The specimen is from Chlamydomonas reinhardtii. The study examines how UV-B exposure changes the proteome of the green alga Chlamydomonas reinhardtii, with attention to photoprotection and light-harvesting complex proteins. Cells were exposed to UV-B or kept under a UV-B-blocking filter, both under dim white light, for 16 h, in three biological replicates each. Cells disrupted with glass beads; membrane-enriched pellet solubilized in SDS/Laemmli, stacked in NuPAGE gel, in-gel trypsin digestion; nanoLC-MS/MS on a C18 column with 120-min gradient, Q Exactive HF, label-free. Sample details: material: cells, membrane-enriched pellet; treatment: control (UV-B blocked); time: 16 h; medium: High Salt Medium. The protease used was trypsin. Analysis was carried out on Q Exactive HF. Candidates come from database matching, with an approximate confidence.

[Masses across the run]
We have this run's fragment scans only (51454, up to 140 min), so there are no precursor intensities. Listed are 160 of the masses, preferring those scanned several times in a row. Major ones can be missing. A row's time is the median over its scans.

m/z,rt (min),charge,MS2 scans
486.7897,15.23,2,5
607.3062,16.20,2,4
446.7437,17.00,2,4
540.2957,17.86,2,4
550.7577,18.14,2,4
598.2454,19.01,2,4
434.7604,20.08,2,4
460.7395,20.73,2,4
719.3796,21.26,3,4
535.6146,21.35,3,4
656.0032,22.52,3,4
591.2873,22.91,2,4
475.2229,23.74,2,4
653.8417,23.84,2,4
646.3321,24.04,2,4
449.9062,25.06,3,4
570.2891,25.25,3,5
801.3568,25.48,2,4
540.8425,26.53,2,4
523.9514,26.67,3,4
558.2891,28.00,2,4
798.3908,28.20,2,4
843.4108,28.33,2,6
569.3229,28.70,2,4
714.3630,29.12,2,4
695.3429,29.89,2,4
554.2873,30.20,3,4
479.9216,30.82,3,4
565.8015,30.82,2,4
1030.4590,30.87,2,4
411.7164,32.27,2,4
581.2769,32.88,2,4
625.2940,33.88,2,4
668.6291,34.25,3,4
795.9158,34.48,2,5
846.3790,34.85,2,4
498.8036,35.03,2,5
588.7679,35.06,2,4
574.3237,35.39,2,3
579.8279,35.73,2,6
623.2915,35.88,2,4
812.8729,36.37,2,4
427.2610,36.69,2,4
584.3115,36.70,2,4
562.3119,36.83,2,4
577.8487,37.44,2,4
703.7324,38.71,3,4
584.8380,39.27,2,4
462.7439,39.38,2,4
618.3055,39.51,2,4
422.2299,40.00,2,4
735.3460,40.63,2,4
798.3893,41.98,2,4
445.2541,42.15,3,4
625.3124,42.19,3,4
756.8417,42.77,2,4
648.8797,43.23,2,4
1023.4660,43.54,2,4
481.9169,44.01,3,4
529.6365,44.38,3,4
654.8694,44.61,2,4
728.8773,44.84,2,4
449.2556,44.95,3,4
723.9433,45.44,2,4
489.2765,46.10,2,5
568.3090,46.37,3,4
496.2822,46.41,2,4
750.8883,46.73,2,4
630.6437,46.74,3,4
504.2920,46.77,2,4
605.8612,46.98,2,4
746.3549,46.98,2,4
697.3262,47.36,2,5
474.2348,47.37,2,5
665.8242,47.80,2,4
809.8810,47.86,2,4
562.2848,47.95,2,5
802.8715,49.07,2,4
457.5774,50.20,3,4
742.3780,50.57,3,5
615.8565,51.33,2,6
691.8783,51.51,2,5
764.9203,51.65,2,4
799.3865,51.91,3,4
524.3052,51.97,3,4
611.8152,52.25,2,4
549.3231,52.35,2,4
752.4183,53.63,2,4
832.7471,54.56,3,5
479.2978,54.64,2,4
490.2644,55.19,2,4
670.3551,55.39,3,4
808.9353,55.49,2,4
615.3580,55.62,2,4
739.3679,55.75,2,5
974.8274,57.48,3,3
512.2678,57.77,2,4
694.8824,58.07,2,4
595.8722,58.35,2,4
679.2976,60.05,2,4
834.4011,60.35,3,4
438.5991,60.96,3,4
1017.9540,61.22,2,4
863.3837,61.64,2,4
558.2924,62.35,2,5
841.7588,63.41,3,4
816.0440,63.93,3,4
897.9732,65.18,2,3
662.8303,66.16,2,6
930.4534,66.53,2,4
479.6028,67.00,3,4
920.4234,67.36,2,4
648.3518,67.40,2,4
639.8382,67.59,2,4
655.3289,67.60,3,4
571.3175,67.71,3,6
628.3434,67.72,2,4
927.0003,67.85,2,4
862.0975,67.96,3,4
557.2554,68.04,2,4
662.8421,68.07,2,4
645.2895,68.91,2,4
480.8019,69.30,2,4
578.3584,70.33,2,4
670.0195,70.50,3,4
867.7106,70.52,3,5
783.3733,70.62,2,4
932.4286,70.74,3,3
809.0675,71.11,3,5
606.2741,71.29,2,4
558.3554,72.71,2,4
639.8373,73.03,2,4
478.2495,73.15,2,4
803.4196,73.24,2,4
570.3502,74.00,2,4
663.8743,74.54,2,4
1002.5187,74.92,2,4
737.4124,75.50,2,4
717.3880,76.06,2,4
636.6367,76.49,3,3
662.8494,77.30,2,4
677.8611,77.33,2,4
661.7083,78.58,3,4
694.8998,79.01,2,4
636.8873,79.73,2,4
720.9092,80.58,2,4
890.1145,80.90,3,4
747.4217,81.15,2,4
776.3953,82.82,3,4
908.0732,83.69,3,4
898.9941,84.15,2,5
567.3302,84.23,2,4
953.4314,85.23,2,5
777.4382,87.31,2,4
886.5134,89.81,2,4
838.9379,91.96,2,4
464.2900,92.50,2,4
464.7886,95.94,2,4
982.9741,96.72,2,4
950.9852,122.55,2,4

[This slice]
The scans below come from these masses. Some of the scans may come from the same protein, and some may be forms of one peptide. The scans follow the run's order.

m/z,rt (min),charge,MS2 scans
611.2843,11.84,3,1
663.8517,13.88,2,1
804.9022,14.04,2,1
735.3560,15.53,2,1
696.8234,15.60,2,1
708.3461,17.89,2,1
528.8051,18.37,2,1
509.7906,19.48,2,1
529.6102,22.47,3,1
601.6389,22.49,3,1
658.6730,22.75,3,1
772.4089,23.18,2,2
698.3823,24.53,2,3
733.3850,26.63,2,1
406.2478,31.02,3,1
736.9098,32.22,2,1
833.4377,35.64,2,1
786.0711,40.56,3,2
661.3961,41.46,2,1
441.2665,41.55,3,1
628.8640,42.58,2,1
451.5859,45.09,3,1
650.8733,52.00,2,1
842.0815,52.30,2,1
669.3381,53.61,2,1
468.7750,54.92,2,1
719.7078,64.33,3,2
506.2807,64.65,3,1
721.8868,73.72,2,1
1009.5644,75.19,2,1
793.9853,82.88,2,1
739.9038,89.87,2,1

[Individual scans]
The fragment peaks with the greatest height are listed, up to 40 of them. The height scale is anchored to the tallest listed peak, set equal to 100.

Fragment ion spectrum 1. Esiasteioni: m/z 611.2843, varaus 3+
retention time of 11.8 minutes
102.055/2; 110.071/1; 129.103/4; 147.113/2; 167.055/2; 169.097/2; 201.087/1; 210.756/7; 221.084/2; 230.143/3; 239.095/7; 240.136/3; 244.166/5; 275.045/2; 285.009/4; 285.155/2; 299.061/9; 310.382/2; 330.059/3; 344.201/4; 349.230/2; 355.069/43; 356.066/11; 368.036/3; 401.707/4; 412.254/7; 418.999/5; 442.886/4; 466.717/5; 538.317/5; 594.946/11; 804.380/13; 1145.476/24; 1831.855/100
Annotation:
m/z 230.143: y_3++ +RQR
m/z 344.201: y_5++ +ID
m/z 401.707: y_6++ +D
m/z 1145.476: b_9
m/z 102.055: imm E
Matches:
- RLEEEEEDDIDRQR (60%)
From: PWI domain-containing protein (CHLRE_08g375084v5, A0A2K3DHN1), if the peptide is right

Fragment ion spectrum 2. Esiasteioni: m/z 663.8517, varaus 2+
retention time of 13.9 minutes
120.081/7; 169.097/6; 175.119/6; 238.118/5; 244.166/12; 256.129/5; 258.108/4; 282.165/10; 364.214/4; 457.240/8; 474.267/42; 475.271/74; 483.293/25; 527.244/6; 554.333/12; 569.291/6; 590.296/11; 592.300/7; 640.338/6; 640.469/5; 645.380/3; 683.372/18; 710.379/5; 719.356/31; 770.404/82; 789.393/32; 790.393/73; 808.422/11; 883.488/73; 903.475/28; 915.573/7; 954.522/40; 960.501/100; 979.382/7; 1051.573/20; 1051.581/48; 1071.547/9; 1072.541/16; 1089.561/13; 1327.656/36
Annotation:
m/z 244.166: y_2 +PK
m/z 483.293: y_5 +PAA
m/z 554.333: y_6 +A
m/z 683.372: y_7 +E
m/z 770.404: y_8 +S
m/z 883.488: y_9 +L
m/z 954.522: y_10 +A
m/z 1051.581: y_11 +P
m/z 258.108: b_3-H2O
m/z 238.118: int. SPA-H2O
m/z 256.129: int. SPA
m/z 569.291: int. PALSEA
Matches:
- TSSPALSEAPAAPK (99%)
From: Ubiquitin thioesterase OTU (CHLRE_06g274700v5, A0A2K3DNK4)

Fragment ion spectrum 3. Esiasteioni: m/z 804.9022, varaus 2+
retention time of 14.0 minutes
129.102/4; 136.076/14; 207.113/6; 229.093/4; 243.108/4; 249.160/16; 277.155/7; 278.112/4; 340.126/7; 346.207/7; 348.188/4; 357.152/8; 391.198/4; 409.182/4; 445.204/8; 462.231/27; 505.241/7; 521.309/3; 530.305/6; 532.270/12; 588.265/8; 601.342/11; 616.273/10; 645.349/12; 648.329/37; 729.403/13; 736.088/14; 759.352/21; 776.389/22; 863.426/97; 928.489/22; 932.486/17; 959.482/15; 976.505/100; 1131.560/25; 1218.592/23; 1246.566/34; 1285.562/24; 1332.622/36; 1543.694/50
Annotation:
m/z 348.188: y_3 +SNK
m/z 462.231: y_4 +N
m/z 648.329: y_6 +SV
m/z 776.389: y_7 +Q
m/z 863.426: y_8 +S
m/z 976.505: y_9 +L
m/z 277.155: b_2 +LY
m/z 391.198: b_3 +N
m/z 505.241: b_4 +N
m/z 129.102: y_1-H2O
m/z 445.204: y_4-NH3
m/z 959.482: y_9-NH3
m/z 616.273: b_5-NH3
m/z 249.160: a_2
m/z 229.093: int. NN
m/z 243.108: int. NQ
m/z 278.112: int. YN
m/z 357.152: int. NNQ
m/z 136.076: imm Y
Matches:
- LYNNQLSQSVNSNK (99%)
From: DNA-directed RNA polymerase subunit (rpoC1, A0A218N8D6)

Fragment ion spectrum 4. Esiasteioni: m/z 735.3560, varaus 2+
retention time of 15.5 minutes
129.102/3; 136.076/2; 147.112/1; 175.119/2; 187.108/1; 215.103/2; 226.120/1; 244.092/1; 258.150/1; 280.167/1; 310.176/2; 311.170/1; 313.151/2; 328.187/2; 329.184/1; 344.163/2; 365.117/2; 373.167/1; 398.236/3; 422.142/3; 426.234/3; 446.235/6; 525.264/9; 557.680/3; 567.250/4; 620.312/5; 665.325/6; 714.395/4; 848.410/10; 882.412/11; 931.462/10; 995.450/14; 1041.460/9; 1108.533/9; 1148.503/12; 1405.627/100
Annotation:
m/z 147.112: y_1 +K
m/z 446.235: y_5
m/z 848.410: y_9
m/z 995.450: y_10 +M(ox)
m/z 1108.533: y_11 +L
m/z 129.102: y_1-H2O
m/z 344.163: b_3-H2O
Matches:
- LTM(ox)LM(ox)SDSLGGNAK (85%)
From: Uncharacterized protein (CHLRE_06g278125v5, A0A2K3DNX1)

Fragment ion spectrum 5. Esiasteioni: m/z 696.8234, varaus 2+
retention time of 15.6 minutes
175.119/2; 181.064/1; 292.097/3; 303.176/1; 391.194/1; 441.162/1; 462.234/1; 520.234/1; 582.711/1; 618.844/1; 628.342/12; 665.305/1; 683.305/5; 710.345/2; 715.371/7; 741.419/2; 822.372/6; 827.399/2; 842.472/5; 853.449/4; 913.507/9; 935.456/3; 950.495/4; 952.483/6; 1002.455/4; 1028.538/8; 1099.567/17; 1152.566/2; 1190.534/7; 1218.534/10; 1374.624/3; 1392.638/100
Annotation:
m/z 175.119: y_1 +R
m/z 391.194: y_3 +SE
m/z 520.234: y_4 +E
m/z 683.305: y_5 +Y
m/z 952.483: y_7 +IR
m/z 1152.566: y_9 +AE
m/z 441.162: b_4
m/z 710.345: b_6 +IR
m/z 1002.455: b_8 +YE
m/z 1218.534: b_10 +SE
m/z 822.372: y_6-NH3
m/z 935.456: y_7-NH3
m/z 1190.534: a_10
m/z 1392.638: precursor
Matches:
- (pyro)-QEAEIRYESER (99%)
From: Uncharacterized protein (CHLRE_06g278125v5, A0A2K3DNX1)

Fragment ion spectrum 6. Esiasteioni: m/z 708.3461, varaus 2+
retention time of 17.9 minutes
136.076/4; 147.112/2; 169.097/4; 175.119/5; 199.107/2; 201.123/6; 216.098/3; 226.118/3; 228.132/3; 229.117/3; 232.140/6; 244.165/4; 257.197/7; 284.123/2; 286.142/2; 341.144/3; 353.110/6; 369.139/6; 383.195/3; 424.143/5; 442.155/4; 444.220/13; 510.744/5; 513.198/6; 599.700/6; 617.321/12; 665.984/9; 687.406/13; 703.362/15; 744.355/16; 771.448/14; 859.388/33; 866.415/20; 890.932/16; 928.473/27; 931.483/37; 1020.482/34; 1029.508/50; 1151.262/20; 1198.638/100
Annotation:
m/z 175.119: y_1 +R
m/z 232.140: y_2 +G
m/z 444.220: y_4 +PD
m/z 744.355: y_7 +TAQ
m/z 859.388: y_8 +D
m/z 1029.508: y_10 +GL
m/z 229.117: b_2 +DL
m/z 286.142: b_3 +G
m/z 201.123: a_2
m/z 216.098: int. GTG
m/z 341.144: int. QPD
Matches:
- DLGTGLDTAQPDGR (90%)
From: phosphoglucomutase (alpha-D-glucose-1,6-bisphosphate-dependent) (CHLRE_01g012600v5, A0A2K3E5M7)

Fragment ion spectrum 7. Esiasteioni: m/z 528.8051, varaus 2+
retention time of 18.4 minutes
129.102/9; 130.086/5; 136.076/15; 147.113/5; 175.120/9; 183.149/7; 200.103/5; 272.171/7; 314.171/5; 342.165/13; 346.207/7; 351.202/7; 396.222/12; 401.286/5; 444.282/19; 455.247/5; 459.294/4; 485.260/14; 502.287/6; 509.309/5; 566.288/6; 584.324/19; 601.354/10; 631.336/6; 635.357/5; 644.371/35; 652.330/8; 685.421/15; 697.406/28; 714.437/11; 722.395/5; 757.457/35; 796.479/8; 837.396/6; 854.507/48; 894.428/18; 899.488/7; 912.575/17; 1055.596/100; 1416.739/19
Annotation:
m/z 147.113: y_1 +K
m/z 346.207: y_3 +AQ
m/z 459.294: y_4 +I
m/z 644.371: y_6 +NA
m/z 757.457: y_7 +L
m/z 854.507: y_8 +P
m/z 129.102: y_1-H2O
m/z 130.086: y_1-NH3
m/z 396.222: int. PLNA
m/z 509.309: int. PLNAI
Matches:
- TTPLNAIAQK (99%)
From: DNA-directed RNA polymerase subunit (rpoC1, A0A218N8D6)

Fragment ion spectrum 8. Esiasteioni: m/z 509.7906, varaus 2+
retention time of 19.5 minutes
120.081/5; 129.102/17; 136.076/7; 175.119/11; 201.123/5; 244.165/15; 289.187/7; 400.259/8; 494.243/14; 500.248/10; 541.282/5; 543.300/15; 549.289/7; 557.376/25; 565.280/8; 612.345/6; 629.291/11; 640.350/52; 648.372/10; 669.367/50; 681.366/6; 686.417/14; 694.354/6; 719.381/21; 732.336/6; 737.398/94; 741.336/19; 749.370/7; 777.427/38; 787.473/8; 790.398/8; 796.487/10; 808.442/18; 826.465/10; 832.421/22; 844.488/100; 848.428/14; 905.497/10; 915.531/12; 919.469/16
Annotation:
m/z 244.165: y_2 +PK
m/z 543.300: y_5 +PAM
m/z 640.350: y_6 +P
m/z 737.398: y_7 +P
m/z 808.442: y_8 +A
m/z 905.497: y_9 +P
m/z 129.102: y_1-H2O
m/z 494.243: int. PPPAM
Matches:
- LPAPPPAMPK (99%)
From: Mitochondrial carrier protein (CHLRE_02g094250v5, A0A2K3E1H9)

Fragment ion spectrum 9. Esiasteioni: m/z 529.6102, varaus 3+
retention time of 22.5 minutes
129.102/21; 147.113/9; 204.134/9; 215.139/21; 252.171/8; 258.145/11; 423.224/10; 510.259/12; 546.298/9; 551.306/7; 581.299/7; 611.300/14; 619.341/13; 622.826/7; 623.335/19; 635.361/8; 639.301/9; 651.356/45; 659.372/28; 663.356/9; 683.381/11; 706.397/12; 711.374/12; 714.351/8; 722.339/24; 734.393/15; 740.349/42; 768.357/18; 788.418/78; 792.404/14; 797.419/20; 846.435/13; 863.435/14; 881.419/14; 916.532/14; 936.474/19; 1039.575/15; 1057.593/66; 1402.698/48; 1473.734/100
Annotation: none
Matches: no confident match

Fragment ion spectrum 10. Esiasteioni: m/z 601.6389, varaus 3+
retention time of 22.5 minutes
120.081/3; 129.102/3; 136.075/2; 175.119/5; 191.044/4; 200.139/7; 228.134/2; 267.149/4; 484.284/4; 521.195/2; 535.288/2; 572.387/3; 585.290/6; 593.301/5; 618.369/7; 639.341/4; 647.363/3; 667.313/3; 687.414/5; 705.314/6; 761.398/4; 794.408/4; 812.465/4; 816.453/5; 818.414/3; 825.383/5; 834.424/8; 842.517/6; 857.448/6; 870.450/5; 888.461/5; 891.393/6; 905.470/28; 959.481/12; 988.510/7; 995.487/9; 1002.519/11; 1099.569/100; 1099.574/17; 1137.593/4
Annotation:
m/z 175.119: y_1 +R
m/z 572.387: y_5
m/z 687.414: y_6 +D
m/z 816.453: y_7 +E
m/z 1002.519: y_9 +GE
m/z 1099.574: y_10 +P
m/z 228.134: b_2 +NL
m/z 200.139: a_2
m/z 120.081: imm F
Matches:
- NLFSGGQPGEEDVAVKR (90%)
From: ATPase ARSA1 (ARSA1, A8JGB0)

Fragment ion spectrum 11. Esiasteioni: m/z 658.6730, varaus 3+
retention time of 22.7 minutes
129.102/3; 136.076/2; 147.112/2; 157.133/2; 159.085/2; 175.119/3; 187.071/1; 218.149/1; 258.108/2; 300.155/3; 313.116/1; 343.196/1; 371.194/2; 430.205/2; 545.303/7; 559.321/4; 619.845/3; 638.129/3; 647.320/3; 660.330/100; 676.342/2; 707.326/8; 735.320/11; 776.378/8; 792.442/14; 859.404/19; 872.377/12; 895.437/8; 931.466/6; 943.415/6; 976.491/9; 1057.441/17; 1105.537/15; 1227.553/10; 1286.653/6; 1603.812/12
Annotation:
m/z 147.112: y_1 +K
m/z 218.149: y_2 +A
m/z 776.378: y_7
m/z 976.491: y_9 +SL
m/z 1105.537: y_10 +E
m/z 1603.812: y_15
m/z 895.437: y_17++ +GE
m/z 371.194: b_4
m/z 129.102: y_1-H2O
m/z 1286.653: y_12-H2O
m/z 157.133: a_2
m/z 343.196: a_4
m/z 258.108: int. AGE
m/z 300.155: int. GEL
Matches:
- LAGELADAKESLTEEQAAK (90%)
From: Uncharacterized protein (CHLRE_06g278125v5, A0A2K3DNX1)

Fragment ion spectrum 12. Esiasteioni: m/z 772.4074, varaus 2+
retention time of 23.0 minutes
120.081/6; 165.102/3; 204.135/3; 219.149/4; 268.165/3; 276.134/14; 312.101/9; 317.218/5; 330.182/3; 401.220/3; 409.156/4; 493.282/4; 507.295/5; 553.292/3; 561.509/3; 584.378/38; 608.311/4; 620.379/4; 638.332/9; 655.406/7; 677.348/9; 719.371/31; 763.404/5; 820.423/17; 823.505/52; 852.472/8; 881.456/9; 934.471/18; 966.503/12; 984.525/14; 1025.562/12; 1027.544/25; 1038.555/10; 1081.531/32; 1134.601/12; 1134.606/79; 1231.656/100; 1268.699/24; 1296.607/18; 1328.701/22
Annotation:
m/z 204.135: y_2 +GK
m/z 317.218: y_3 +I
m/z 584.378: y_6 +PAV
m/z 823.505: y_9 +PAA
m/z 1025.562: y_11 +SD
m/z 276.134: b_2 +FQ
m/z 763.404: precursor-H2O++
m/z 268.165: int. PAV
m/z 507.295: int. PAAPAV
m/z 120.081: imm F
Matches:
- FQATASDPAAPAVIGK (90%)
From: Chlorophyll a-b binding protein, chloroplastic (CHLRE_10g454734v5, A0A2K3DBG0)

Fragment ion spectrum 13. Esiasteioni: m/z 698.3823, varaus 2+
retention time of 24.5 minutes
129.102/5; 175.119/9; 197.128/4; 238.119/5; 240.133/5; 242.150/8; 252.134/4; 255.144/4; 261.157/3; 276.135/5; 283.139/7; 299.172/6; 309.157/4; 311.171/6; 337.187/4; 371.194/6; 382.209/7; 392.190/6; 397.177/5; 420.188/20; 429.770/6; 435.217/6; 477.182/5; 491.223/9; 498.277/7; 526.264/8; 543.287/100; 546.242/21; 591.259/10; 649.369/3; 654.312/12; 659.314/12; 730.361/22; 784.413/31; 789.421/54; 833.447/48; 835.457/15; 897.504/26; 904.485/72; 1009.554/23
Annotation:
m/z 261.157: y_2 +NK
m/z 543.287: y_5 +PGQ
m/z 897.504: y_8 +LLQ
m/z 242.150: b_3 +AAV
m/z 371.194: b_4 +E
m/z 129.102: y_1-H2O
m/z 526.264: y_5-NH3
m/z 654.312: y_6-NH3
m/z 835.457: b_8-H2O
m/z 283.139: int. QPG
Matches:
- AAVEQLLQPGQNK (90%)
From: Protein kinase domain-containing protein (CHLRE_02g113600v5, A0A2K3E377)

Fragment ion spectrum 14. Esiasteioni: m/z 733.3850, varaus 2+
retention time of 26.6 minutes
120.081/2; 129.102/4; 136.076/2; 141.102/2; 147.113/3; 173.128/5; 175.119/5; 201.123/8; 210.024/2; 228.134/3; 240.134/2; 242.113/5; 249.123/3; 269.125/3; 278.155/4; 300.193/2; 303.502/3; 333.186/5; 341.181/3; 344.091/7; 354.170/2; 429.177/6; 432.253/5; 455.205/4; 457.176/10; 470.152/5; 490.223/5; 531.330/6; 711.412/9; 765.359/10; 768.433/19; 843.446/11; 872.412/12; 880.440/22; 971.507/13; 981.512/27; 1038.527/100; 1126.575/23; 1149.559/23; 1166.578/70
Annotation:
m/z 175.119: y_1 +R
m/z 333.186: y_3 +SA
m/z 432.253: y_4 +V
m/z 531.330: y_5 +V
m/z 880.440: y_8 +GYE
m/z 981.512: y_9 +T
m/z 1038.527: y_10 +G
m/z 1166.578: y_11 +Q
m/z 201.123: b_2 +SL
m/z 300.193: b_3 +V
m/z 1149.559: y_11-NH3
m/z 173.128: a_2
m/z 228.134: int. VQ
m/z 136.076: imm Y
Matches:
- SLVQGTGYEVVSAR (99%)
From: histidine kinase (CHLRE_17g733150v5, A0A2K3CR54)

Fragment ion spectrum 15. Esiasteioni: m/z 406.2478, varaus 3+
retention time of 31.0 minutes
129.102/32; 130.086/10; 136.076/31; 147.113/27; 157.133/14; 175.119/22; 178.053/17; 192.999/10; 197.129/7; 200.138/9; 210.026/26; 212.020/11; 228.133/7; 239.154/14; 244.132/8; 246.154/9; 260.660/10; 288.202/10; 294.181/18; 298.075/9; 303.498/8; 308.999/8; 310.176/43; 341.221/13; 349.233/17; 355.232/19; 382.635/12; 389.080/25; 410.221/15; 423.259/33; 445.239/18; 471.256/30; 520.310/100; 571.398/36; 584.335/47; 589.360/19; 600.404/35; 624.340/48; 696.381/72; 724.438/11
Annotation:
m/z 147.113: y_1 +K
m/z 310.176: y_2 +Y
m/z 423.259: y_3 +L
m/z 520.310: y_4 +P
m/z 260.660: y_4++
m/z 228.133: b_2 +IN
m/z 471.256: b_4 +DK
m/z 584.335: b_5 +L
m/z 129.102: y_1-H2O
m/z 130.086: y_1-NH3
m/z 200.138: a_2
m/z 136.076: imm Y
Matches:
- INDKLIPLYK (99%)
From: DNA-directed RNA polymerase subunit (rpoC1, A0A218N8D6)

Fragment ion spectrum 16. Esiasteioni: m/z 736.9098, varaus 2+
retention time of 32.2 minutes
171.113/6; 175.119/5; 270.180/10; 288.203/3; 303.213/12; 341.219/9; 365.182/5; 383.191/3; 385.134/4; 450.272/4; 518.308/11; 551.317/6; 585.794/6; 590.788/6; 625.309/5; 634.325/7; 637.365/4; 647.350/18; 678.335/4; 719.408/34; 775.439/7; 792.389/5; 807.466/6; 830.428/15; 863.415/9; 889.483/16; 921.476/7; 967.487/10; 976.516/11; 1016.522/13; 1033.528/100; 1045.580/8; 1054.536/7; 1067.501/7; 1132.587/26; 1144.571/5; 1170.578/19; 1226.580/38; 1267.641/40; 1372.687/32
Annotation:
m/z 450.272: y_4
m/z 551.317: y_5 +T
m/z 719.408: y_7 +PA
m/z 976.516: y_9 +EQ
m/z 1033.528: y_10 +G
m/z 1132.587: y_11 +V
m/z 171.113: b_2 +AV
m/z 270.180: b_3 +V
m/z 341.219: b_4 +A
m/z 830.428: y_8-NH3
Matches:
- AVVAVGEQPATFGVK (99%)
From: NADH:ubiquinone reductase (non-electrogenic) (CHLRE_05g232200v5, A0A2K3DS00)

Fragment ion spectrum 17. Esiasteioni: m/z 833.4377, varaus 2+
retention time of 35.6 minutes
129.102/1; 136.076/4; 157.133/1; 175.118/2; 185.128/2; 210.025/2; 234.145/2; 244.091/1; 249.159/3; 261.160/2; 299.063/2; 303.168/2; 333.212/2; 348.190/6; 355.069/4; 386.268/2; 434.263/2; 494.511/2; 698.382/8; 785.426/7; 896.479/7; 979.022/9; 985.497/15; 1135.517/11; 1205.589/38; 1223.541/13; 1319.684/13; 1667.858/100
Annotation:
m/z 234.145: y_2 +SK
m/z 333.212: y_3 +V
m/z 434.263: y_4 +T
m/z 1205.589: y_11
m/z 185.128: b_2 +AI
m/z 348.190: b_3 +Y
m/z 129.102: y_1-H2O
m/z 157.133: a_2
m/z 136.076: imm Y
Matches:
- AIYISNEEAQLTVSK (90%)
From: DNA-directed RNA polymerase subunit (rpoC1, A0A218N8D6)

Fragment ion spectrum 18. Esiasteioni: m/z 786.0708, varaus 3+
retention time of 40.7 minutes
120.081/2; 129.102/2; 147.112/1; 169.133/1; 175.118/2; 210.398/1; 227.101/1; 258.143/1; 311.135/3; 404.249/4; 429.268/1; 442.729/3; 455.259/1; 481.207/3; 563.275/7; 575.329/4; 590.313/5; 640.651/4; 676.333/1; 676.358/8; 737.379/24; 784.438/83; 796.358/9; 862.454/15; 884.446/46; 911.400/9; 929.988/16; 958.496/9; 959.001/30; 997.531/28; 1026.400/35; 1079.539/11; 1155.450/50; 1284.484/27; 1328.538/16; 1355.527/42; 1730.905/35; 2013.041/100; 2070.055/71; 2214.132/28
Annotation:
m/z 175.118: y_1 +R
m/z 563.275: y_5
m/z 676.358: y_6 +I
m/z 862.454: y_8 +SV
m/z 1730.905: y_16
m/z 929.988: y_18++ +GA
m/z 958.496: y_19++ +G
m/z 2013.041: y_20 +P
m/z 2070.055: y_21 +G
m/z 2214.132: y_23 +GS
Matches:
- AAGSGPGGAAARPVSTWSVISETAR (90%)
From: Mitochondrial carrier protein (CHLRE_02g094250v5, A0A2K3E1H9)

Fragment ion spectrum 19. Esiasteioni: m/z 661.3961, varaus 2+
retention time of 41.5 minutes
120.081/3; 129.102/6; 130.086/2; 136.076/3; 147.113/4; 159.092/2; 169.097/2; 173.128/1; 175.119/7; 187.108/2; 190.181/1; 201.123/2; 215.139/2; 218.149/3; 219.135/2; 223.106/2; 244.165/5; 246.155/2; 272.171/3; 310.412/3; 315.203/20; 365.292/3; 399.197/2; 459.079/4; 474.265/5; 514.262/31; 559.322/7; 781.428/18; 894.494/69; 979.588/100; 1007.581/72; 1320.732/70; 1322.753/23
Annotation:
m/z 147.113: y_1 +K
m/z 218.149: y_2 +A
m/z 315.203: y_3 +P
m/z 514.262: b_4
m/z 781.428: b_7 +PIG
m/z 894.494: b_8 +L
m/z 1007.581: b_9 +L
m/z 129.102: y_1-H2O
m/z 130.086: y_1-NH3
m/z 201.123: y_2-NH3
m/z 979.588: a_9
m/z 169.097: int. PA
Matches:
- RIEDPIGLLPAK (99%)
From: Uncharacterized protein (CHLRE_06g278125v5, A0A2K3DNX1)

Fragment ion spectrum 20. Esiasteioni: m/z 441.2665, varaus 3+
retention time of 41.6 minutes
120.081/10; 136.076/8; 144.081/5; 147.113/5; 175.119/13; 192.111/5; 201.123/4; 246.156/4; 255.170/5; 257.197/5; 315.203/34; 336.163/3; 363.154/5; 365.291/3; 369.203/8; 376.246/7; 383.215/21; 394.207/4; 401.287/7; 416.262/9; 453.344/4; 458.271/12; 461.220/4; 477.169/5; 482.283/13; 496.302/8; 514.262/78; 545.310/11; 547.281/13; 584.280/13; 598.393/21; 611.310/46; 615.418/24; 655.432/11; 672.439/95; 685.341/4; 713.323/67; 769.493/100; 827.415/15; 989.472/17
Same neutral mass as scan 19, in a different charge state and at about the same time. Recurring here: that scan's b_4, y_1 and y_3.
Annotation:
m/z 147.113: y_1 +K
m/z 315.203: y_3 +PA
m/z 598.393: y_6 +GLL
m/z 514.262: b_4
m/z 611.310: b_5 +P
m/z 201.123: y_2-NH3
Matches:
- RIEDPIGLLPAK (90%)
From: Uncharacterized protein (CHLRE_06g278125v5, A0A2K3DNX1)
Apparently also in the isolation window: LPGTLLLR [z=2] - y_1 175.119, y_3 401.287, y_5 615.418, y_6 672.439, y_7 769.493

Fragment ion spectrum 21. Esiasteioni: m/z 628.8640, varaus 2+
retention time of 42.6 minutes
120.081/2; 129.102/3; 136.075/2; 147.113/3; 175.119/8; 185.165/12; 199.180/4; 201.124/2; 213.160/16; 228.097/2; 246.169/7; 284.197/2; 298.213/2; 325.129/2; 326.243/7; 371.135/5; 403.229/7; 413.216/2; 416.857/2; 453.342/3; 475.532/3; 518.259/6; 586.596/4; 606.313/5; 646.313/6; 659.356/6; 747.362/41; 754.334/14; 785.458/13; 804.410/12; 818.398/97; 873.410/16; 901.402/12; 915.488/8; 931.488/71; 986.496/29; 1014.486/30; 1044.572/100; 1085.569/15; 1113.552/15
Annotation:
m/z 175.119: y_1 +R
m/z 403.229: y_3 +LD
m/z 518.259: y_4 +D
m/z 646.313: y_5 +Q
m/z 747.362: y_6 +T
m/z 818.398: y_7 +A
m/z 931.488: y_8 +L
m/z 1044.572: y_9 +L
m/z 213.160: b_2 +VI
m/z 326.243: b_3 +L
m/z 185.165: a_2
m/z 298.213: int. LLA
Matches:
- VILLATQDLDR (99%)
From: DNA-directed RNA polymerase subunit (rpoC1, A0A218N8D6)

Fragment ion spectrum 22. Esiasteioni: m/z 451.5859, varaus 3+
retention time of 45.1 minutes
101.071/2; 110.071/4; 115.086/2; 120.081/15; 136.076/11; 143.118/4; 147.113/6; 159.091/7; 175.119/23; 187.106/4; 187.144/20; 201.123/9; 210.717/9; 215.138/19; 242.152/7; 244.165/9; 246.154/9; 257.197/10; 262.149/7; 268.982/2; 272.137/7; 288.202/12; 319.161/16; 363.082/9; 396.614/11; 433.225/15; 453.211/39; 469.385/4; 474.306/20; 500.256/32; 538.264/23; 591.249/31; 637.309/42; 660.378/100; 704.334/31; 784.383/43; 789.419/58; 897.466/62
Annotation:
m/z 175.119: y_1 +R
m/z 500.256: y_6
m/z 637.309: y_7 +H
m/z 319.161: y_7++
m/z 784.383: y_8 +F
m/z 897.466: y_9 +L
m/z 215.138: b_2 +TL
m/z 187.144: a_2
m/z 101.071: imm Q
m/z 110.071: imm H
m/z 120.081: imm F
Matches:
- TLLQLFHGGGGPR (99%)
From: TOG domain-containing protein (CHLRE_04g217935v5, A0A2K3DTH4)

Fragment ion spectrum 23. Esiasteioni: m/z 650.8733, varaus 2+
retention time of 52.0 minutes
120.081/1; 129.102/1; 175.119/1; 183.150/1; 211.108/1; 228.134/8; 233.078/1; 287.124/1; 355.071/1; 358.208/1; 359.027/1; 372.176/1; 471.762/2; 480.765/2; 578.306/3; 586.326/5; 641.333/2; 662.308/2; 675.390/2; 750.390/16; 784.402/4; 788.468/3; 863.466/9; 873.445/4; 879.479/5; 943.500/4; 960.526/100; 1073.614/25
Annotation:
m/z 175.119: y_1 +R
m/z 578.306: y_4 +FQQ
m/z 750.390: y_6 +TA
m/z 863.466: y_7 +L
m/z 960.526: y_8 +P
m/z 480.765: y_8++
m/z 1073.614: y_9 +L
m/z 228.134: b_2 +VQ
m/z 943.500: y_8-NH3
m/z 471.762: y_8-H2O++
m/z 211.108: b_2-NH3
m/z 120.081: imm F
Matches:
- VQLPLTAFQQR (99%)
From: DNA-directed RNA polymerase subunit (rpoC1, A0A218N8D6)

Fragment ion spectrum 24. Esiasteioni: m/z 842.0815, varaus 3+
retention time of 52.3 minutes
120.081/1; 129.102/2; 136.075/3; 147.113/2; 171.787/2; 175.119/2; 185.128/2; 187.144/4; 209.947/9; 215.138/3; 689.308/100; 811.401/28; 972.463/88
Annotation:
m/z 147.113: y_1 +K
m/z 689.308: y_6
m/z 972.463: y_9 +PSV
m/z 215.138: b_2 +TI
m/z 129.102: y_1-H2O
m/z 187.144: a_2
m/z 185.128: int. AL
m/z 136.075: imm Y
Matches:
- TIYTLQALSTGSGDAAPSVPTDDNK picked at isotope +2 (60%)
From: Mitochondrial carrier protein (CHLRE_02g094250v5, A0A2K3E1H9), if the peptide is right

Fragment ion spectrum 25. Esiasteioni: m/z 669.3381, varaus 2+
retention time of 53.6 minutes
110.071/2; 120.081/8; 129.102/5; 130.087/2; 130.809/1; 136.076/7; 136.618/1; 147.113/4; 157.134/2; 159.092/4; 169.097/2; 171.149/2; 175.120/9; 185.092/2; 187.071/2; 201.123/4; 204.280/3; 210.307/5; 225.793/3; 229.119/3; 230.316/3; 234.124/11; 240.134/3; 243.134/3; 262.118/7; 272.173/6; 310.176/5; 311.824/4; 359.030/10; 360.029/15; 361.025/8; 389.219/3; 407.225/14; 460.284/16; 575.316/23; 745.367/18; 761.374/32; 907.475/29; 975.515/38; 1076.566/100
Annotation:
m/z 175.120: y_1 +R
m/z 460.284: y_4 +LTA
m/z 575.316: y_5 +D
m/z 761.374: y_7 +AD
m/z 975.515: y_9 +TL
m/z 1076.566: y_10 +T
m/z 262.118: b_2 +NF
m/z 234.124: a_2
m/z 187.071: int. AD
m/z 201.123: int. DL-CO
m/z 229.119: int. DL
m/z 120.081: imm F
Matches:
- NFTTLADDLTAR (99%)
From: TOG domain-containing protein (CHLRE_04g217935v5, A0A2K3DTH4)

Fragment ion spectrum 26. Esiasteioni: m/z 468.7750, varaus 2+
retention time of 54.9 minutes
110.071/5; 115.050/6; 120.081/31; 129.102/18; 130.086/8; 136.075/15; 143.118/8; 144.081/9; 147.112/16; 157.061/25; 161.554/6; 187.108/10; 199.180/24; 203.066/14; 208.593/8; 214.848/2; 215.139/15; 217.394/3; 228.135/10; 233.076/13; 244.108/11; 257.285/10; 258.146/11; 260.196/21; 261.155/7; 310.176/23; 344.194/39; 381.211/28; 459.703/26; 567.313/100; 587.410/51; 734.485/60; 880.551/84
Annotation:
m/z 147.112: y_1 +K
m/z 260.196: y_2 +L
m/z 587.410: y_5 +TLL
m/z 734.485: y_6 +F
m/z 203.066: b_2 +SD
m/z 129.102: y_1-H2O
m/z 130.086: y_1-NH3
m/z 120.081: imm F
Matches:
- SDFTLLLK (99%)
From: Uncharacterized protein (CHLRE_12g499150v5, A0A2K3D3C9)

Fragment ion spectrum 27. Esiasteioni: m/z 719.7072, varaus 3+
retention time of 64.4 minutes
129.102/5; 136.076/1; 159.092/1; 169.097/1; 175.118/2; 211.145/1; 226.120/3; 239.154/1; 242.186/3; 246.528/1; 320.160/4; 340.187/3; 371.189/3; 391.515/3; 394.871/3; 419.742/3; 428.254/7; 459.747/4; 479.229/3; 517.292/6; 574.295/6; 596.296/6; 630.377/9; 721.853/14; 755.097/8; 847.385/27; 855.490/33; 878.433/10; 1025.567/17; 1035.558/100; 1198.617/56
Annotation:
m/z 517.292: y_4
m/z 630.377: y_5 +I
m/z 855.490: y_7 +PQ
m/z 428.254: y_7++
m/z 169.097: b_2 +AP
m/z 847.385: b_8
m/z 129.102: y_1-H2O
m/z 242.186: y_2-H2O
m/z 419.742: y_7-NH3++
m/z 340.187: int. PLE
m/z 371.189: int. IQE
m/z 136.076: imm Y
Matches:
- APLESYADVGGLEPQIQEIK (90%)
From: AAA+ ATPase domain-containing protein (CHLRE_07g329700v5, A8IHB3)

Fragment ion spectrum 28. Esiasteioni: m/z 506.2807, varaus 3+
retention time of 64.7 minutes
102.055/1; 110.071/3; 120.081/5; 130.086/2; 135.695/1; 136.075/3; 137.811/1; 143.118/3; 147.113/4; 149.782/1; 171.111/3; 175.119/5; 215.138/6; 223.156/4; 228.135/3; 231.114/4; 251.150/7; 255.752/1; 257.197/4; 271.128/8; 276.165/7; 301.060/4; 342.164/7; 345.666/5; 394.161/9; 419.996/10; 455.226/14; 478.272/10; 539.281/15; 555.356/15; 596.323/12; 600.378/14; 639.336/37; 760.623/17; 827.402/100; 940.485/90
Annotation:
m/z 175.119: y_1 +R
m/z 276.165: y_2 +T
m/z 827.402: y_6
m/z 940.485: y_7 +I
m/z 539.281: y_8++ +H
m/z 171.111: b_2 +VA
m/z 228.135: b_3 +G
m/z 143.118: a_2
m/z 223.156: int. LH-CO
m/z 251.150: int. LH
m/z 102.055: imm E
m/z 110.071: imm H
m/z 120.081: imm F
Matches:
- VAGVLHIFQFETR (99%)
From: Uncharacterized protein (CHLRE_06g278125v5, A0A2K3DNX1)

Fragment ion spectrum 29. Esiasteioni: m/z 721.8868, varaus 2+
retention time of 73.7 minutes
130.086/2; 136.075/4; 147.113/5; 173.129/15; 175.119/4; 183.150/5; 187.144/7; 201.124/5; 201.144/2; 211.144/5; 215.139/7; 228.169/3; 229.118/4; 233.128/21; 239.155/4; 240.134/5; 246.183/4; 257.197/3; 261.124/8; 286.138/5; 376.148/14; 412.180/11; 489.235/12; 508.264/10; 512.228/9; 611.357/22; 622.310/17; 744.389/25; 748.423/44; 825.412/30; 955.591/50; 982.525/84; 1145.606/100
Annotation:
m/z 147.113: y_1 +K
m/z 246.183: y_2 +V
m/z 611.357: y_5 +FFA
m/z 982.525: y_9
m/z 1145.606: y_10 +Y
m/z 201.124: b_2 +SL
m/z 130.086: y_1-NH3
m/z 228.169: y_2-H2O
m/z 173.129: a_2
m/z 183.150: int. LP-CO
m/z 211.144: int. LP
m/z 233.128: int. PY-CO
m/z 261.124: int. PY
m/z 136.075: imm Y
Matches:
- SLPYGNSIFFAVK (99%)
From: Uncharacterized protein (CHLRE_06g278125v5, A0A2K3DNX1)

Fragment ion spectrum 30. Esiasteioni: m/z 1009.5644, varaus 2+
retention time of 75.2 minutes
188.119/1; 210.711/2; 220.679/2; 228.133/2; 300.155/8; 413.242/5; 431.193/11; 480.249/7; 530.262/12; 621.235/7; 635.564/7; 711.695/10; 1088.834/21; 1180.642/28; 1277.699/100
Annotation:
m/z 1180.642: y_12
m/z 1277.699: y_13 +P
m/z 300.155: b_3 +LGE
m/z 413.242: b_4 +L
m/z 228.133: int. LN
Matches:
- LGELLNTPPPGLDEAVAIAK (60%)
From: ATPase ARSA1 (ARSA1, A8JGB0), if the peptide is right

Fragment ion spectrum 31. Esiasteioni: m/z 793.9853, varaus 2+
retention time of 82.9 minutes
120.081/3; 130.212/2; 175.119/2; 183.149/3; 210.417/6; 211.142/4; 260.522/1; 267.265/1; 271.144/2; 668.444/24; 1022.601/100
Annotation:
m/z 175.119: y_1 +R
m/z 668.444: y_6
m/z 1022.601: y_10
m/z 183.149: int. PL-CO
m/z 211.142: int. PL
Matches:
- ALAPLVAAPDVAPLLR (60%)
From: Uncharacterized protein (CHLRE_15g642050v5, A0A2K3CWX3), if the peptide is right

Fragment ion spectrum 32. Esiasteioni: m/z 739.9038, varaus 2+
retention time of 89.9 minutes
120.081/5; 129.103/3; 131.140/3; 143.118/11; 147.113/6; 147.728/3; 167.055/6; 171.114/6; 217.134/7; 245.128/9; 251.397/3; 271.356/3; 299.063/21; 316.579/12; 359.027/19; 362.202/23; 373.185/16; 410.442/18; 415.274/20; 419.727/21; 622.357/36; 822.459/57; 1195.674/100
Annotation:
m/z 147.113: y_1 +K
m/z 362.202: y_3 +NT
m/z 622.357: y_5 +FL
m/z 822.459: y_7 +SL
m/z 171.114: b_2 +GL
m/z 129.103: y_1-H2O
m/z 143.118: a_2
m/z 373.185: int. PFQ
m/z 120.081: imm F
Matches:
- GLNPFQSLFLNTK (90%)
From: DNA-directed RNA polymerase subunit (rpoC1, A0A218N8D6)

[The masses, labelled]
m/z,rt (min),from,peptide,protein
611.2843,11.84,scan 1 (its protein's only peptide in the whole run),RLEEEEEDDIDRQR (uncertain),"PWI domain-containing protein (A0A2K3DHN1), if the peptide is right (rests on one peptide)"
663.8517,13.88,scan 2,TSSPALSEAPAAPK,Ubiquitin thioesterase OTU (A0A2K3DNK4)
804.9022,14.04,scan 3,LYNNQLSQSVNSNK,rpoC1
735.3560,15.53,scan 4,LTM(ox)LM(ox)SDSLGGNAK,Uncharacterized protein (A0A2K3DNX1)
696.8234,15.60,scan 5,(pyro)-QEAEIRYESER,Uncharacterized protein (A0A2K3DNX1)
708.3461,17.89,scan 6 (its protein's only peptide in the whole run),DLGTGLDTAQPDGR,"phosphoglucomutase (alpha-D-glucose-1,6-bisphosphate-dependent) (A0A2K3E5M7) (rests on one peptide)"
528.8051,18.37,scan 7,TTPLNAIAQK,rpoC1
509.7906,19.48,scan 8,LPAPPPAMPK,Mitochondrial carrier protein (A0A2K3E1H9)
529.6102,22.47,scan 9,not assigned,-
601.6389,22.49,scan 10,NLFSGGQPGEEDVAVKR,ARSA1
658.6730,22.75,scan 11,LAGELADAKESLTEEQAAK,Uncharacterized protein (A0A2K3DNX1)
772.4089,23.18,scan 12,FQATASDPAAPAVIGK,"Chlorophyll a-b binding protein, chloroplastic (A0A2K3DBG0)"
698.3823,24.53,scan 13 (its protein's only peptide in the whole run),AAVEQLLQPGQNK,Protein kinase domain-containing protein (A0A2K3E377) (rests on one peptide)
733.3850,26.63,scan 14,SLVQGTGYEVVSAR,histidine kinase (A0A2K3CR54)
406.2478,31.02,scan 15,INDKLIPLYK,rpoC1
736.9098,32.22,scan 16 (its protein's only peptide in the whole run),AVVAVGEQPATFGVK,NADH:ubiquinone reductase (non-electrogenic) (A0A2K3DS00) (rests on one peptide)
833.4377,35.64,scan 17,AIYISNEEAQLTVSK,rpoC1
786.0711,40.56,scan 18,AAGSGPGGAAARPVSTWSVISETAR,Mitochondrial carrier protein (A0A2K3E1H9)
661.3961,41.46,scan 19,RIEDPIGLLPAK,Uncharacterized protein (A0A2K3DNX1)
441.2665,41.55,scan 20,RIEDPIGLLPAK,Uncharacterized protein (A0A2K3DNX1)
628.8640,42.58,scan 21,VILLATQDLDR,rpoC1
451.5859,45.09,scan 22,TLLQLFHGGGGPR,TOG domain-containing protein (A0A2K3DTH4)
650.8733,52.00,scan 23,VQLPLTAFQQR,rpoC1
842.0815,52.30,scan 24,TIYTLQALSTGSGDAAPSVPTDDNK picked at isotope +2 (uncertain),"Mitochondrial carrier protein (A0A2K3E1H9), if the peptide is right"
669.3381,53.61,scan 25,NFTTLADDLTAR,TOG domain-containing protein (A0A2K3DTH4)
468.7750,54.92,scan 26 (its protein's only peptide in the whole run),SDFTLLLK,Uncharacterized protein (A0A2K3D3C9) (rests on one peptide)
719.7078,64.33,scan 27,APLESYADVGGLEPQIQEIK,AAA+ ATPase domain-containing protein (A8IHB3)
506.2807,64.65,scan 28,VAGVLHIFQFETR,Uncharacterized protein (A0A2K3DNX1)
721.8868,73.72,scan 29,SLPYGNSIFFAVK,Uncharacterized protein (A0A2K3DNX1)
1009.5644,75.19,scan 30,LGELLNTPPPGLDEAVAIAK (uncertain),"ARSA1, if the peptide is right"
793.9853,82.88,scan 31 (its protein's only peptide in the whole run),ALAPLVAAPDVAPLLR (uncertain),"Uncharacterized protein (A0A2K3CWX3), if the peptide is right (rests on one peptide)"
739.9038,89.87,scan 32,GLNPFQSLFLNTK,rpoC1

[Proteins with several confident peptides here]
- Scans 3, 7, 15, 17, 21, 23 and 32: 7 peptides of DNA-directed RNA polymerase subunit (rpoC1, A0A218N8D6). These scans cover residues 91-105, 171-183, 476-485, 527-537, 752-765, 1106-1116 and 1240-1249 of its 1932 residues.
- Scans 4, 5, 11, 19, 20, 28 and 29: 6 peptides of Uncharacterized protein (CHLRE_06g278125v5, A0A2K3DNX1). These scans cover residues 450-474, 519-531, 604-633 and 1138-1151 of its 1238 residues.
- Scans 8 and 18: 2 peptides of Mitochondrial carrier protein (CHLRE_02g094250v5, A0A2K3E1H9). These scans cover residues 332-356 and 403-412 of its 429 residues. Scan 24 may belong here too.
- Scans 22 and 25: 2 peptides of TOG domain-containing protein (CHLRE_04g217935v5, A0A2K3DTH4). These scans cover residues 412-424 and 1404-1415 of its 2062 residues.